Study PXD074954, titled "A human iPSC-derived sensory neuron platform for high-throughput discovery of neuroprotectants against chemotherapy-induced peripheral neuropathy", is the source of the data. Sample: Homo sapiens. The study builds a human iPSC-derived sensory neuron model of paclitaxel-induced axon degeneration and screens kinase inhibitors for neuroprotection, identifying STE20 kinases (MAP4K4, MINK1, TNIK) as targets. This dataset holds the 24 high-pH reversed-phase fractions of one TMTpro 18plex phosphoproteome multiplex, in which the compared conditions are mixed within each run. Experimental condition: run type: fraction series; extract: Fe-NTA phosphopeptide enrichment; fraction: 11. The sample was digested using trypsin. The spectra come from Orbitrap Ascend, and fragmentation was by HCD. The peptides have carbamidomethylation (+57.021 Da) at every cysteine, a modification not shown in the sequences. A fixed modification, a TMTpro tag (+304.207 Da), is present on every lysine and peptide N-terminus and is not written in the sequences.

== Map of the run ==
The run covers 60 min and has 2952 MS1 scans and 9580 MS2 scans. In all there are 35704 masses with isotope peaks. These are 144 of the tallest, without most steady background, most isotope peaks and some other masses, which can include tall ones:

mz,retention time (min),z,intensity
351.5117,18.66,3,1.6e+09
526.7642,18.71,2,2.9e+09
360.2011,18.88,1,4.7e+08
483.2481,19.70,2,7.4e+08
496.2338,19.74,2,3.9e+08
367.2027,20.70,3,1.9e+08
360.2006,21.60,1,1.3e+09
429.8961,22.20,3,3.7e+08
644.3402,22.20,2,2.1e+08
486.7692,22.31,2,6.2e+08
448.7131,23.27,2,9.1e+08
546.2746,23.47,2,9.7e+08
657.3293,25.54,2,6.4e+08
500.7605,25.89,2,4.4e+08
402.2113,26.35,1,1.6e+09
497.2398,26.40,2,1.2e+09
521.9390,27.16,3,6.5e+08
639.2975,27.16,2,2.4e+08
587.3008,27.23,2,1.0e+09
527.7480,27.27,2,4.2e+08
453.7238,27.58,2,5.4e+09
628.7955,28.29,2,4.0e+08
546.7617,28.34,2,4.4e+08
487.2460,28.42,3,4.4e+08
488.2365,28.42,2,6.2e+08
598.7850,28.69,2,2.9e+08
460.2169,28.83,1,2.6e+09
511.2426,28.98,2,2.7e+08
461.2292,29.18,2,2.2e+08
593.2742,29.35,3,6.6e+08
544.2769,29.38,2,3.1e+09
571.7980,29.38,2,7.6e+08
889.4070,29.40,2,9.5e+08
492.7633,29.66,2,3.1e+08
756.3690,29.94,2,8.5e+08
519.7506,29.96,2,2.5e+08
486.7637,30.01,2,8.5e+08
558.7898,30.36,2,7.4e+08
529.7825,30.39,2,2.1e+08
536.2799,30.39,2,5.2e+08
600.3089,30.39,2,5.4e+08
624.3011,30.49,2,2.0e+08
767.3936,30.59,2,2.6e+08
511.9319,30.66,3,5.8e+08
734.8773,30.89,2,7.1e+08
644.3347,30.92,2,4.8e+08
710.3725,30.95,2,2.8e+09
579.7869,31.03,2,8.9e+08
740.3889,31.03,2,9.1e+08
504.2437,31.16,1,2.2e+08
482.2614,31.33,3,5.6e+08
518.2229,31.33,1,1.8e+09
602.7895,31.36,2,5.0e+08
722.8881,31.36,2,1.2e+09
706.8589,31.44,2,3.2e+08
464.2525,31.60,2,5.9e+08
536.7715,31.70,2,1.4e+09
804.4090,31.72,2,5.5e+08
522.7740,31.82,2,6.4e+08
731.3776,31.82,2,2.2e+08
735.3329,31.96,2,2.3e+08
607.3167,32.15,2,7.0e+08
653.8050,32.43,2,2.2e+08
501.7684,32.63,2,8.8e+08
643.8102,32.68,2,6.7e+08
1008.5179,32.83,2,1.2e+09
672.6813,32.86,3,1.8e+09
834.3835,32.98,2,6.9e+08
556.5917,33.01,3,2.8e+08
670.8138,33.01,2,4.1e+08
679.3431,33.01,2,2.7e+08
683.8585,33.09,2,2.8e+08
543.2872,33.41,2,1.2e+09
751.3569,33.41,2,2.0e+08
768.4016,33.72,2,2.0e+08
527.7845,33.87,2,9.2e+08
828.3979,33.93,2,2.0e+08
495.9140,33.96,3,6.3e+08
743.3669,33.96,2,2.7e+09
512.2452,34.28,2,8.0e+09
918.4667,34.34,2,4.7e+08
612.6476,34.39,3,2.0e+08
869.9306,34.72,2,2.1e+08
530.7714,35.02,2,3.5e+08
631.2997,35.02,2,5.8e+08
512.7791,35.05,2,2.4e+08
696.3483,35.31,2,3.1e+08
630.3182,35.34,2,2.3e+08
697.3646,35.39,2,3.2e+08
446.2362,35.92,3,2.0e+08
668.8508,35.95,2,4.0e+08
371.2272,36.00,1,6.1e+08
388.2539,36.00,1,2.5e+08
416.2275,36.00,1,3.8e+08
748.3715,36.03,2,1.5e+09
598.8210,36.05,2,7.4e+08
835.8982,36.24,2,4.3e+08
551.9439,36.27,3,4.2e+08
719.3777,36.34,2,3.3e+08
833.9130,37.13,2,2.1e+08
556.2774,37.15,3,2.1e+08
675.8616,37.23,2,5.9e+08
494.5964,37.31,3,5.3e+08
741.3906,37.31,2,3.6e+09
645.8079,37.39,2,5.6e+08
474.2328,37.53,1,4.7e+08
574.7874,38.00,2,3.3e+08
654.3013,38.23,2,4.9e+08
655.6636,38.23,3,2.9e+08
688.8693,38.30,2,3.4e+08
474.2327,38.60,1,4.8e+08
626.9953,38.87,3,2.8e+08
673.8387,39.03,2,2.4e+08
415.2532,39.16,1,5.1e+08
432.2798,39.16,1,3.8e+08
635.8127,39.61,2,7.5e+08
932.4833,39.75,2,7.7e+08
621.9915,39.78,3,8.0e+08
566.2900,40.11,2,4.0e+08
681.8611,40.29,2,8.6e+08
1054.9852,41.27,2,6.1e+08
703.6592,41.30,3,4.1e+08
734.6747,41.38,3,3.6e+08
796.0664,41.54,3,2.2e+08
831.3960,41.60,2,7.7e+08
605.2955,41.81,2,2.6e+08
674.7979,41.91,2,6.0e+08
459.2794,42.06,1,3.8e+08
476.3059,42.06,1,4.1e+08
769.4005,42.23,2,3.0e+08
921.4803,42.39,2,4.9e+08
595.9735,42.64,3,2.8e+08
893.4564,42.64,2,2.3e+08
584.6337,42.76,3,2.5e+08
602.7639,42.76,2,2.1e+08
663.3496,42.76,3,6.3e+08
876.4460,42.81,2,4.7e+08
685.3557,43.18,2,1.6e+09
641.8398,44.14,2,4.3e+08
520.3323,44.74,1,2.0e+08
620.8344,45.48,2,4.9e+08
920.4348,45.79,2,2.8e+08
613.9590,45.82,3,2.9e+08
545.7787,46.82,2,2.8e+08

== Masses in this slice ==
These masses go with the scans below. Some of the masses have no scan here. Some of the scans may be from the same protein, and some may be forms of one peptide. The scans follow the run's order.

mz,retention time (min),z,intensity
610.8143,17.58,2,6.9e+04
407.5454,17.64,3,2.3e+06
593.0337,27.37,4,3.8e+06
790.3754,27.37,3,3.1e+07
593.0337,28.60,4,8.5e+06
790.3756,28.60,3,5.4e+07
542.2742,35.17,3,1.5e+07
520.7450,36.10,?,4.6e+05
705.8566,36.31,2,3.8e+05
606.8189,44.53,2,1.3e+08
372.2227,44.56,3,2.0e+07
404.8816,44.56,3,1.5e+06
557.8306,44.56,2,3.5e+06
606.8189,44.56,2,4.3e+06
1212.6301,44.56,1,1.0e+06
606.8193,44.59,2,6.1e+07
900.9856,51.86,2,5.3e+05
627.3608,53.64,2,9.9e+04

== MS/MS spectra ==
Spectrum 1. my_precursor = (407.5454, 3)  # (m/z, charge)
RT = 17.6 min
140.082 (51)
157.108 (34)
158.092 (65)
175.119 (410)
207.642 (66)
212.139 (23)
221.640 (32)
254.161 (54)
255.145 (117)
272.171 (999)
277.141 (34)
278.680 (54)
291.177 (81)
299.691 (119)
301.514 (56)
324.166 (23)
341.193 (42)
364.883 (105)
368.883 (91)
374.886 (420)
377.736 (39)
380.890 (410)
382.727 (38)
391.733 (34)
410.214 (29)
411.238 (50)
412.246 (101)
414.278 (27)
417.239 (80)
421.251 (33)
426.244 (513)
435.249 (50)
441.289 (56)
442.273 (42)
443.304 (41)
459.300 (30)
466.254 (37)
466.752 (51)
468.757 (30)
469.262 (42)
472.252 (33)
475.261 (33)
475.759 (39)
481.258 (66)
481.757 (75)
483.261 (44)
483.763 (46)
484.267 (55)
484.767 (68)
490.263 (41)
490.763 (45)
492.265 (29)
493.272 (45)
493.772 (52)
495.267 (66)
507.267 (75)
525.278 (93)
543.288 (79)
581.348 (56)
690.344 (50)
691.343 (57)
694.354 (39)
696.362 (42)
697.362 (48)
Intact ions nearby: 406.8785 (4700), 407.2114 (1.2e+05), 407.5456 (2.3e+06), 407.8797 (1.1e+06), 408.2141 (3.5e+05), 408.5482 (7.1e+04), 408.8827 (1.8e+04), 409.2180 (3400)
Assignment: HRPSS[Phospho]PR (95%)
Protein: Ubiquitin carboxyl-terminal hydrolase 42 (USP42, Q9H9J4)
Peak annotations: y1 at 175.119 | y2 at 272.171 | b1 at 442.273 | b1++ at 221.640 | b2++ at 299.691 | b4++ at 391.733 | y1-H2O at 157.108 | y1-NH3 at 158.092 | y2-H2O at 254.161 | y2-NH3 at 255.145 | y3-H3PO4 at 341.193 | y5-H3PO4 at 525.278 | b2-NH3 at 581.348 | b2-NH3++ at 291.177 | b4-H2O++ at 382.727 | b5-H3PO4++ at 426.244 | a1 at 414.278 | prec-H3PO4+++ at 374.886

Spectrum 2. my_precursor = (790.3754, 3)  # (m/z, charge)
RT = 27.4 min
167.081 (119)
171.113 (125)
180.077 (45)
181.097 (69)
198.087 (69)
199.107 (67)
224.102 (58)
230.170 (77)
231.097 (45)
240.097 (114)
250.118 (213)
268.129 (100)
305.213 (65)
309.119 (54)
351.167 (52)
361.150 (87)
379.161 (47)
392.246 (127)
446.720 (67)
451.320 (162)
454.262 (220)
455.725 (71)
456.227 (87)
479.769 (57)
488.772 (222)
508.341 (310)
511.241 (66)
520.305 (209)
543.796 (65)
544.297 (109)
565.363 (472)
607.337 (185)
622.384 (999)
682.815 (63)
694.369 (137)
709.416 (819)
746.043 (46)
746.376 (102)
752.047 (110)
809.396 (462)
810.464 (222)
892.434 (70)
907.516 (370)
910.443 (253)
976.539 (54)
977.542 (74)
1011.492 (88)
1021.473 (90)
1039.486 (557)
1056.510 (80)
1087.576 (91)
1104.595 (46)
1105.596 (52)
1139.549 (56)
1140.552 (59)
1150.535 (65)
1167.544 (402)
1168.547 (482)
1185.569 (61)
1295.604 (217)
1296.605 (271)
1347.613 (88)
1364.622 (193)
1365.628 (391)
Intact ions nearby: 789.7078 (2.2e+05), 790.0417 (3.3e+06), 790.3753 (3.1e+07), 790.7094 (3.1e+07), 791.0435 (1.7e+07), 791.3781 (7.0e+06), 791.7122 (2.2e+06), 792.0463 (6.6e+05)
Assignment: SQSSDTEQQS[Phospho]PTSGGGK (99%)
Protein: Eukaryotic translation initiation factor 4B (EIF4B, P23588)
Peak annotations: y1 at 451.320 | y2 at 508.341 | y3 at 565.363 | y4 at 622.384 | y5 at 709.416 | y6 at 810.464 | y7 at 907.516 | y7++ at 454.262 | b1 at 392.246 | b2 at 520.305 | b3 at 607.337 | b4 at 694.369 | b5 at 809.396 | b6 at 910.443 | b7 at 1039.486 | b8 at 1167.544 | b9 at 1295.604 | y8-H3PO4 at 976.539 | y8-H2O at 1056.510 | y8-H3PO4++ at 488.772 | y9-H3PO4 at 1104.595 | b6-H2O at 892.434 | b7-H2O at 1021.473 | b10-H3PO4 at 1364.622 | a7 at 1011.492 | a8 at 1139.549 | internal PT-CO at 171.113 | internal PT-H2O at 181.097 | internal PT at 199.107 | internal TE at 231.097 | whole tag at 305.213 | y9-H3PO4 isotope at 1105.596 | a8 isotope at 1140.552 | b8 isotope at 1168.547 | b9 isotope at 1296.605

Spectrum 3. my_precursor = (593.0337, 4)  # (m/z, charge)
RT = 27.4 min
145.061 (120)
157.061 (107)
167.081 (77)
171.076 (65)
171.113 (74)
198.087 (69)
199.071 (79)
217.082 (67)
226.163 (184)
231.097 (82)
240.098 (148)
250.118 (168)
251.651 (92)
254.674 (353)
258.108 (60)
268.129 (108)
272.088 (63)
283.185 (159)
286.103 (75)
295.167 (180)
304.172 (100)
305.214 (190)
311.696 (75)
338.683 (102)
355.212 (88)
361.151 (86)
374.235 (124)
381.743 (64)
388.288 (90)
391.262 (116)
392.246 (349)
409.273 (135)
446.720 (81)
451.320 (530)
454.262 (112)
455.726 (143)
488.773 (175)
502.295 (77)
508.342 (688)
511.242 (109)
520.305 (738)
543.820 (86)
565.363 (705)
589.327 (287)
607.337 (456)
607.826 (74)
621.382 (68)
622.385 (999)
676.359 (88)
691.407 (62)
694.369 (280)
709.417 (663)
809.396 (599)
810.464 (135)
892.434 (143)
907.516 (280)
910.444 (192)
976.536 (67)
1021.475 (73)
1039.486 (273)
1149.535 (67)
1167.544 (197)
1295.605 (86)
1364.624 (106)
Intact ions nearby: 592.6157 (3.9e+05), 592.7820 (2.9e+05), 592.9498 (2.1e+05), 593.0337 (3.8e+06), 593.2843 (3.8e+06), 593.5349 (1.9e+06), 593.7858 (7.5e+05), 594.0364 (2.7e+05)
The same neutral mass as scan 2, in a different charge state and at about the same time. The peaks in common include that scan's y1, y2, y3, y4, y5, y6, y7 and y7++.
Assignment: SQSSDTEQQS[Phospho]PTSGGGK (99%)
Protein: Eukaryotic translation initiation factor 4B (EIF4B, P23588)
Peak annotations: y1 at 451.320 | y1++ at 226.163 | y2 at 508.342 | y2++ at 254.674 | y3 at 565.363 | y3++ at 283.185 | y4 at 622.385 | y4++ at 311.696 | y5 at 709.417 | y5++ at 355.212 | y6 at 810.464 | y7 at 907.516 | y7++ at 454.262 | b1 at 392.246 | b2 at 520.305 | b3 at 607.337 | b4 at 694.369 | b5 at 809.396 | b6 at 910.444 | b7 at 1039.486 | b8 at 1167.544 | b9 at 1295.605 | y5-H2O at 691.407 | y8-H3PO4 at 976.536 | y8-H3PO4++ at 488.773 | b2-H2O at 502.295 | b3-H2O at 589.327 | b4-H2O at 676.359 | b6-H2O at 892.434 | b7-H2O at 1021.475 | b8-H2O at 1149.535 | b10-H3PO4 at 1364.624 | internal SG at 145.061 | internal DT-H2O at 199.071 | internal DT at 217.082 | internal TE at 231.097 | internal EQ-H2O at 240.098 | internal EQ at 258.108 | whole tag at 305.214

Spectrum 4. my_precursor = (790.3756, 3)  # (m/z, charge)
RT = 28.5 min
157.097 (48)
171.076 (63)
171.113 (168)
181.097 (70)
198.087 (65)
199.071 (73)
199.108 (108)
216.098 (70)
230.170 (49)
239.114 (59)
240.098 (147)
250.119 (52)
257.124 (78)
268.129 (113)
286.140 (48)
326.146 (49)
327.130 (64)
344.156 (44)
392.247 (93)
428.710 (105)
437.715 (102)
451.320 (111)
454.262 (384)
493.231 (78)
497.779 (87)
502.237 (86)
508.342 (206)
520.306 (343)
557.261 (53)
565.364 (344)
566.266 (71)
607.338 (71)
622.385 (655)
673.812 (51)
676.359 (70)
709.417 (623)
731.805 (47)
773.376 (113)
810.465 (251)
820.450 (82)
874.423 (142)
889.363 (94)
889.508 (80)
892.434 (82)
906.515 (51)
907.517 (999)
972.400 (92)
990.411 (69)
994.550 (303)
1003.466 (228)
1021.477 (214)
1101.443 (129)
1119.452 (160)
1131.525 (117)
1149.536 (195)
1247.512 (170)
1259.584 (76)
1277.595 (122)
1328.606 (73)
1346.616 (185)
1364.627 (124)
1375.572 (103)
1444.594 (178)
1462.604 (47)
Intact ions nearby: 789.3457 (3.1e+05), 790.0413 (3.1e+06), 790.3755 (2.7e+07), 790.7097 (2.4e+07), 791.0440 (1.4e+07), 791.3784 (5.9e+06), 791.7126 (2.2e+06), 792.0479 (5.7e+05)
Same precursor as scan 2. A modification may sit on another residue here, which would move the fragments between the two sites. Recurring here: scan 2's y1, y2, y3, y4, y5, y6, y7 and y7++.
Assignment: SQSS[Phospho]DTEQQSPTSGGGK (90%); SQS[Phospho]SDTEQQSPTSGGGK (5%)
Localization is not certain.
Protein: Eukaryotic translation initiation factor 4B (EIF4B, P23588)
Peak annotations (first sequence): y1 at 451.320 | y2 at 508.342 | y3 at 565.364 | y4 at 622.385 | y5 at 709.417 | y6 at 810.465 | y7 at 907.517 | y7++ at 454.262 | y8 at 994.550 | y8++ at 497.779 | b1 at 392.247 | b2 at 520.306 | b3 at 607.338 | b5 at 889.363 | b6 at 990.411 | b7 at 1119.452 | b8 at 1247.512 | b9 at 1375.572 | b10 at 1462.604 | y7-H2O at 889.508 | b4-H3PO4 at 676.359 | b6-H3PO4 at 892.434 | b6-H2O at 972.400 | b7-H3PO4 at 1021.477 | b7-H2O at 1101.443 | b8-H3PO4 at 1149.536 | b9-H3PO4 at 1277.595 | b10-H3PO4 at 1364.627 | b10-H2O at 1444.594 | internal PT-CO at 171.113 | internal PT-H2O at 181.097 | internal QS-H2O at 198.087 | internal PT at 199.108 | internal QS at 216.098 | internal QQ at 257.124 | internal SPT-H2O at 268.129 | internal SPT at 286.140 | internal QQS-H2O at 326.146 | internal QQS at 344.156

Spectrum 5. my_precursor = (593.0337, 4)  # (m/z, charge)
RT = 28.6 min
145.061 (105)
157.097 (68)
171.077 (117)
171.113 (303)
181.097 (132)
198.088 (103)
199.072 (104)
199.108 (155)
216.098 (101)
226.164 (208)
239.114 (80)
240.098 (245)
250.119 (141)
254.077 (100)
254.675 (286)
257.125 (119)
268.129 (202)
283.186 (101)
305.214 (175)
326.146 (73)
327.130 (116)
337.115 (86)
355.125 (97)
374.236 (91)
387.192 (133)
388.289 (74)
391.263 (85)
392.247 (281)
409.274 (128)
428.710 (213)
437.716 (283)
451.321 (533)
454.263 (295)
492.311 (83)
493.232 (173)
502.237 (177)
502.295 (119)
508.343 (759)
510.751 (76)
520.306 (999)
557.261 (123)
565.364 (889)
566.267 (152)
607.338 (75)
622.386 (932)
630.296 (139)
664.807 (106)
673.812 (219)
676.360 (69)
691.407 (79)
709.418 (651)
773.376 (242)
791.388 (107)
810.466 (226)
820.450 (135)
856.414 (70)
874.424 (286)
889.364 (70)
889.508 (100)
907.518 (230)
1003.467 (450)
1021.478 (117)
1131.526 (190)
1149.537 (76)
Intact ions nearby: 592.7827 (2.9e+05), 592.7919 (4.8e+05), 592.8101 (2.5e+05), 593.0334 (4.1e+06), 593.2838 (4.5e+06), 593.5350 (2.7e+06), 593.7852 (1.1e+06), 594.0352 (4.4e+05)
The same precursor as scan 3. A modification may sit on another residue here, which would move the fragments between the two sites. The peaks in common include scan 3's y2++, y3, y3++, y4, y5, y6, y7 and y7++.
Assignment: SQSS[Phospho]DTEQQSPTSGGGK (80%); SQS[Phospho]SDTEQQSPTSGGGK (5%); SQSSDTEQQS[Phospho]PTSGGGK (5%)
Localization is not certain.
Protein: Eukaryotic translation initiation factor 4B (EIF4B, P23588)
Peak annotations (first sequence): y1 at 451.321 | y1++ at 226.164 | y2 at 508.343 | y2++ at 254.675 | y3 at 565.364 | y3++ at 283.186 | y4 at 622.386 | y5 at 709.418 | y6 at 810.466 | y7 at 907.518 | y7++ at 454.263 | b1 at 392.247 | b2 at 520.306 | b3 at 607.338 | b5 at 889.364 | y5-H2O at 691.407 | y7-H2O at 889.508 | b2-H2O at 502.295 | b4-H3PO4 at 676.360 | b5-H3PO4 at 791.388 | b7-H3PO4 at 1021.478 | b8-H3PO4 at 1149.537 | a2 at 492.311 | internal SG at 145.061 | internal PT-CO at 171.113 | internal PT-H2O at 181.097 | internal QS-H2O at 198.088 | internal PT at 199.108 | internal QS at 216.098 | internal QQ at 257.125 | whole tag at 305.214

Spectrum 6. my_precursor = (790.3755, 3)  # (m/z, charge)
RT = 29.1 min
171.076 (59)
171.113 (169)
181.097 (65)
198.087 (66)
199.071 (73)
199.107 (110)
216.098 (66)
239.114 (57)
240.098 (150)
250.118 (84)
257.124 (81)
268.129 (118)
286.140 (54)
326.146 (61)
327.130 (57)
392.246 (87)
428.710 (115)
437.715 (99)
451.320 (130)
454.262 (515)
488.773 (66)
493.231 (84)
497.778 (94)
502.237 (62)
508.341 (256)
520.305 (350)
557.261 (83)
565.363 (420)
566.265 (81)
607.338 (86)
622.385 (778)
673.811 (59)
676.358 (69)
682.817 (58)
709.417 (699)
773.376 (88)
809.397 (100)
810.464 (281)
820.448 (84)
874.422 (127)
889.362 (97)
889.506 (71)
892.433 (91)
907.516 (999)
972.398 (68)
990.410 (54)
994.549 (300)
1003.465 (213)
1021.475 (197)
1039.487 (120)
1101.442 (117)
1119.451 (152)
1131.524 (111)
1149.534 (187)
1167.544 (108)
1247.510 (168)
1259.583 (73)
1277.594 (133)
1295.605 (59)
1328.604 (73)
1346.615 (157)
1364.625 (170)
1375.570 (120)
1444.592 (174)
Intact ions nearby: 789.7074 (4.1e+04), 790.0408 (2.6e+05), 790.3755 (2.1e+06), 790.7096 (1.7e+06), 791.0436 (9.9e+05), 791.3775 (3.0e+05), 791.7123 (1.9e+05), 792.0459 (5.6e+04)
The same precursor as scan 4. Shared peaks include scan 4's y3, y4, y5, y6, y7, y7++, y8 and y8++.
Assignment: SQSS[Phospho]DTEQQSPTSGGGK (90%)
Protein: Eukaryotic translation initiation factor 4B (EIF4B, P23588)
Peak annotations: y1 at 451.320 | y2 at 508.341 | y3 at 565.363 | y4 at 622.385 | y5 at 709.417 | y6 at 810.464 | y7 at 907.516 | y7++ at 454.262 | y8 at 994.549 | y8++ at 497.778 | b1 at 392.246 | b2 at 520.305 | b3 at 607.338 | b5 at 889.362 | b6 at 990.410 | b7 at 1119.451 | b8 at 1247.510 | b9 at 1375.570 | y7-H2O at 889.506 | y8-H2O++ at 488.773 | b4-H3PO4 at 676.358 | b6-H3PO4 at 892.433 | b6-H2O at 972.398 | b7-H3PO4 at 1021.475 | b7-H2O at 1101.442 | b8-H3PO4 at 1149.534 | b9-H3PO4 at 1277.594 | b10-H3PO4 at 1364.625 | b10-H2O at 1444.592 | internal PT-CO at 171.113 | internal PT-H2O at 181.097 | internal QS-H2O at 198.087 | internal PT at 199.107 | internal QS at 216.098 | internal QQ at 257.124 | internal SPT-H2O at 268.129 | internal SPT at 286.140

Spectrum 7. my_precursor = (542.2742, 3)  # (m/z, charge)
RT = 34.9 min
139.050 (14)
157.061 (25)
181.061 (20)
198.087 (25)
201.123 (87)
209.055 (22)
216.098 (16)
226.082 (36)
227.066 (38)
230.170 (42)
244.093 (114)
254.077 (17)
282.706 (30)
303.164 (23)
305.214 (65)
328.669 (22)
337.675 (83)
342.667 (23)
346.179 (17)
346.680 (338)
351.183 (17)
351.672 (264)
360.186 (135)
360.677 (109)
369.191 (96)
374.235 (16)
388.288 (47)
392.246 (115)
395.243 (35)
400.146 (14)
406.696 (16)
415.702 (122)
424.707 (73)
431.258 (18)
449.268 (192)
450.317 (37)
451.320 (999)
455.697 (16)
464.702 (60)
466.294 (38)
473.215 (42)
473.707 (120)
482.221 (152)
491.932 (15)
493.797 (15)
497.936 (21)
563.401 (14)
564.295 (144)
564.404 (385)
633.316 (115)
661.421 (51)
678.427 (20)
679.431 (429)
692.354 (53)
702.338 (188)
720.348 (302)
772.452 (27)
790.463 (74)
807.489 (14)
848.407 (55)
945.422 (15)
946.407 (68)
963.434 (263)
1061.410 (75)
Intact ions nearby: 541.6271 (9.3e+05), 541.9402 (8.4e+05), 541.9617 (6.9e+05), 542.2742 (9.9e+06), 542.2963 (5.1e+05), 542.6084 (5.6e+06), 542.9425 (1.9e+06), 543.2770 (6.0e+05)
Assignment: SGDS[Phospho]SQDLK (80%); SGDSS[Phospho]QDLK (20%)
Localization is not certain.
Protein: WD repeat-containing protein 81 (WDR81, Q562E7)
Peak annotations (first sequence): y1 at 451.320 | y2 at 564.404 | y2++ at 282.706 | y3 at 679.431 | y4 at 807.489 | b1 at 392.246 | b2 at 449.268 | b3 at 564.295 | b7 at 1061.410 | y3-H2O at 661.421 | y4-NH3 at 790.463 | y4-H2O++ at 395.243 | b2-H2O at 431.258 | b4-H3PO4 at 633.316 | b5-H3PO4 at 720.348 | b6-H3PO4 at 848.407 | b7-H3PO4 at 963.434 | internal SQ-H2O at 198.087 | internal SQ at 216.098 | internal QD at 244.093 | whole tag at 305.214

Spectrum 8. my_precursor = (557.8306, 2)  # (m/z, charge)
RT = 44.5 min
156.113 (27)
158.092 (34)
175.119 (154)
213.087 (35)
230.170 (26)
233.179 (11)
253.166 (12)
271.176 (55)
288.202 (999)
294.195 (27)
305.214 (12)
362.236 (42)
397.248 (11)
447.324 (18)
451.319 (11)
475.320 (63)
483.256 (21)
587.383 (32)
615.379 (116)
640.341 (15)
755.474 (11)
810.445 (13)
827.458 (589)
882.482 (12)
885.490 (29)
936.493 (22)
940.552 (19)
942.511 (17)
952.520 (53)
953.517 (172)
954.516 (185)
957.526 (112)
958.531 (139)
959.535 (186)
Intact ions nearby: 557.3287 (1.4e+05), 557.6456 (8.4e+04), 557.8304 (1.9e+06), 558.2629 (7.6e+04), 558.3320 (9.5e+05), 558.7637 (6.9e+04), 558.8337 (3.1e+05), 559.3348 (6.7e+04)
Assignment: GLS[Dehydrated]APDLR (85%)
Protein: Junctional cadherin 5-associated protein (JCAD, Q9P266)
Peak annotations: y1 at 175.119 | y2 at 288.202 | y6 at 640.341 | b1 at 362.236 | b2 at 475.320 | b4 at 615.379 | b6 at 827.458 | y1-NH3 at 158.092 | y2-NH3 at 271.176 | y4-NH3 at 483.256 | a2 at 447.324 | a4 at 587.383 | internal PD at 213.087 | whole tag at 305.214

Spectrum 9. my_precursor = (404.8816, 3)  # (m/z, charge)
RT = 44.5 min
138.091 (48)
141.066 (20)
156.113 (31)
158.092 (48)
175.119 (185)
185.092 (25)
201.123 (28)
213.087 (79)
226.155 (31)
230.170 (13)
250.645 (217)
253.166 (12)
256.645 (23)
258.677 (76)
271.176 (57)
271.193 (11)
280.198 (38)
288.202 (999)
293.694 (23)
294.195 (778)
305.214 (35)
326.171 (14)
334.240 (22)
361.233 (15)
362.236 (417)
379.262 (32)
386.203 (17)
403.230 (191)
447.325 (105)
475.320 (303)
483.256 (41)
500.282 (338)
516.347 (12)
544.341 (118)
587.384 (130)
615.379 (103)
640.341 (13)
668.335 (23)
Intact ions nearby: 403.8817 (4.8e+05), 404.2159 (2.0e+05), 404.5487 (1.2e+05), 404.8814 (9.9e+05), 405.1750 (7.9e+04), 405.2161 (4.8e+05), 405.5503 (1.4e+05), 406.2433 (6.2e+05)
Against scan 8, this peptide measures about 97.98 Da heavier. Recurring here: that scan's b1, b2, y1 and y2.
Assignment: GLS[Phospho]APDLR (99%)
Protein: Junctional cadherin 5-associated protein (JCAD, Q9P266)
Peak annotations: y1 at 175.119 | y2 at 288.202 | y3 at 403.230 | y4 at 500.282 | y4++ at 250.645 | b1 at 362.236 | b2 at 475.320 | y1-NH3 at 158.092 | y2-NH3 at 271.176 | y3-NH3 at 386.203 | y4-NH3 at 483.256 | y6-H3PO4 at 640.341 | b3-H3PO4 at 544.341 | b4-H3PO4 at 615.379 | a1 at 334.240 | a2 at 447.325 | internal PD-CO at 185.092 | internal PD at 213.087 | internal PDL at 326.171 | whole tag at 305.214

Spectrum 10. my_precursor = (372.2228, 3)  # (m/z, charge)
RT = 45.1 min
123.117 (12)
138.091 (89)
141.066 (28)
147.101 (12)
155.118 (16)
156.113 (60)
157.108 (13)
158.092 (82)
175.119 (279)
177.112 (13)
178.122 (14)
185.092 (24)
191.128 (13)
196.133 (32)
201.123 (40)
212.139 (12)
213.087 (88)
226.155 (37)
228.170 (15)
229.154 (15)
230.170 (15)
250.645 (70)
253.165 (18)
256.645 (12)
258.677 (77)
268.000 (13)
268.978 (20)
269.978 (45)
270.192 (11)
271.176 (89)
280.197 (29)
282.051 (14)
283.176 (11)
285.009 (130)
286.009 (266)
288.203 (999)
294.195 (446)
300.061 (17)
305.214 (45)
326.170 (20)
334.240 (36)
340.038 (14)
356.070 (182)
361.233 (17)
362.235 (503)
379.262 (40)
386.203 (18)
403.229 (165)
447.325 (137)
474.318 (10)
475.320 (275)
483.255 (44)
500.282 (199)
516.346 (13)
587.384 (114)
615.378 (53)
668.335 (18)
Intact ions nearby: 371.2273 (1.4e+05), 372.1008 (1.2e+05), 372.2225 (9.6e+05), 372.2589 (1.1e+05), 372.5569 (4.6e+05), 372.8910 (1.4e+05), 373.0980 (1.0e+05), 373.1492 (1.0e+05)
Same neutral mass as scan 8, in a different charge state. The peaks in common include scan 8's b1, b2, b4, y1 and y2.
Assignment: GLS[Dehydrated]APDLR (90%)
Protein: Junctional cadherin 5-associated protein (JCAD, Q9P266)
Peak annotations: y1 at 175.119 | y2 at 288.203 | y3 at 403.229 | y4 at 500.282 | y4++ at 250.645 | b1 at 362.235 | b2 at 475.320 | b4 at 615.378 | y1-H2O at 157.108 | y1-NH3 at 158.092 | y2-H2O at 270.192 | y2-NH3 at 271.176 | y3-NH3 at 386.203 | y4-NH3 at 483.255 | a1 at 334.240 | a2 at 447.325 | a3 at 516.346 | a4 at 587.384 | internal S[Dehydrated]A at 141.066 | internal PD-CO at 185.092 | internal PD at 213.087 | internal PDL at 326.170 | whole tag at 305.214

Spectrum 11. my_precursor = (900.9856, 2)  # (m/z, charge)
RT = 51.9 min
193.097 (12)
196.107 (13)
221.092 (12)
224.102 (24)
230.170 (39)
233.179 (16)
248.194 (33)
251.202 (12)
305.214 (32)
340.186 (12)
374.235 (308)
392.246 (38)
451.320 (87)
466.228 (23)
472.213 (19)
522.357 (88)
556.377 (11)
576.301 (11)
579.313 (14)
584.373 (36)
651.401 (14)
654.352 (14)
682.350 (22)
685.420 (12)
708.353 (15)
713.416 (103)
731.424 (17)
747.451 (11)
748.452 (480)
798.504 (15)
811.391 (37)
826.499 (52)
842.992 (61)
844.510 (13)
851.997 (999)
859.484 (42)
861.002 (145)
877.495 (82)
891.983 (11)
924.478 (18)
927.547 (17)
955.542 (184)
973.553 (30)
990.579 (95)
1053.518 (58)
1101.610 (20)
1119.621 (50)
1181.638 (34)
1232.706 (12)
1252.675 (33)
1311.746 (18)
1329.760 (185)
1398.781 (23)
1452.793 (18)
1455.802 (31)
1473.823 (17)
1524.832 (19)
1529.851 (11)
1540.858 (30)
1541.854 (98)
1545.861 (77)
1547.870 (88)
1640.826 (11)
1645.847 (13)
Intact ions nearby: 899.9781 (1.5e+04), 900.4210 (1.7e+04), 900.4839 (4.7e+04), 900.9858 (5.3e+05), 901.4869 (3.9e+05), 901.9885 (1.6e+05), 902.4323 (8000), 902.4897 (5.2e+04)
Assignment: S[Phospho]PLELEPEAK (99%)
Protein: DNA damage-binding protein 2 (DDB2, Q92466)
Peak annotations: y1 at 451.320 | y2 at 522.357 | y3 at 651.401 | y4 at 748.452 | y5 at 877.495 | y6 at 990.579 | y7 at 1119.621 | y8 at 1232.706 | y9 at 1329.760 | b1 at 472.213 | b3 at 682.350 | b4 at 811.391 | b5 at 924.478 | b6 at 1053.518 | y4-NH3 at 731.424 | y5-H2O at 859.484 | y6-NH3 at 973.553 | y7-H2O at 1101.610 | y9-H2O at 1311.746 | b3-H3PO4 at 584.373 | b4-H3PO4 at 713.416 | b5-H3PO4 at 826.499 | b6-H3PO4 at 955.542 | b8-H3PO4 at 1181.638 | b9-H3PO4 at 1252.675 | a3 at 654.352 | prec-H3PO4++ at 851.997 | prec-H2O++ at 891.983 | internal PLE at 340.186 | whole tag at 305.214

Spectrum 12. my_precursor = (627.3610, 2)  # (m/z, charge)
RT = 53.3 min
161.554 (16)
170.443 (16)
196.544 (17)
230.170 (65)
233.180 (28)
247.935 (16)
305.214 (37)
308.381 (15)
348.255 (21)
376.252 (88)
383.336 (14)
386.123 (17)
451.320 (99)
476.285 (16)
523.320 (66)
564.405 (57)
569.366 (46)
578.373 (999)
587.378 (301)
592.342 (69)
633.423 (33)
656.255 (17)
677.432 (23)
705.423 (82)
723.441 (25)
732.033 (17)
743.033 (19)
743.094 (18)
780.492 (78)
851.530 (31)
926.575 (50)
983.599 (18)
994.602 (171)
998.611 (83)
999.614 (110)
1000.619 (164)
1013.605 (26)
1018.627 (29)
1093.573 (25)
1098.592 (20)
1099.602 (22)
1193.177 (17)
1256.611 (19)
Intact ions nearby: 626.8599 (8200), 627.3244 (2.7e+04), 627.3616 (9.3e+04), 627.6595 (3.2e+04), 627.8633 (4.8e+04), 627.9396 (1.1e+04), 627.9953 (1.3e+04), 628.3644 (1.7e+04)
Assignment: no reliable match

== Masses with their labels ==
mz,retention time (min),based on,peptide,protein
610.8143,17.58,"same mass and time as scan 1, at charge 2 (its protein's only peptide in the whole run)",HRPSS[Phospho]PR,USP42 (rests on one peptide)
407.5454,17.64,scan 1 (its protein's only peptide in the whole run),HRPSS[Phospho]PR,USP42 (rests on one peptide)
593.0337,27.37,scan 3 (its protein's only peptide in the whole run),SQSSDTEQQS[Phospho]PTSGGGK,EIF4B (rests on one peptide)
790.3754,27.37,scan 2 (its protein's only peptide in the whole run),SQSSDTEQQS[Phospho]PTSGGGK,EIF4B (rests on one peptide)
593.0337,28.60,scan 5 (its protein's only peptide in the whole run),SQSS[Phospho]DTEQQSPTSGGGK (site uncertain),EIF4B (rests on one peptide)
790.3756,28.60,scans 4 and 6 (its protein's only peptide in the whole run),SQSS[Phospho]DTEQQSPTSGGGK,EIF4B (rests on one peptide)
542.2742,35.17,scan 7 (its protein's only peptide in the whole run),SGDS[Phospho]SQDLK (site uncertain),WDR81 (rests on one peptide)
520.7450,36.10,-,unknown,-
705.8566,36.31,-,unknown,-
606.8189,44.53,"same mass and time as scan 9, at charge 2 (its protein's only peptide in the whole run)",GLS[Phospho]APDLR,JCAD (rests on one peptide)
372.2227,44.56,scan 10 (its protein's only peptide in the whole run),GLS[Dehydrated]APDLR,JCAD (rests on one peptide)
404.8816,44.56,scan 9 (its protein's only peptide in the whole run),GLS[Phospho]APDLR,JCAD (rests on one peptide)
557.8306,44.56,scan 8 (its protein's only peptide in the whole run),GLS[Dehydrated]APDLR,JCAD (rests on one peptide)
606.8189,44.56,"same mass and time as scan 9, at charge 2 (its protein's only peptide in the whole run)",GLS[Phospho]APDLR,JCAD (rests on one peptide)
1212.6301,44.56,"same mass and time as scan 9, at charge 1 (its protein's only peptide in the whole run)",GLS[Phospho]APDLR,JCAD (rests on one peptide)
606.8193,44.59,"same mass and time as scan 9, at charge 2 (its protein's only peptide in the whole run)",GLS[Phospho]APDLR,JCAD (rests on one peptide)
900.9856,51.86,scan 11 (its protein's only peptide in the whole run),S[Phospho]PLELEPEAK,DDB2 (rests on one peptide)
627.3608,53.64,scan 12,unknown,-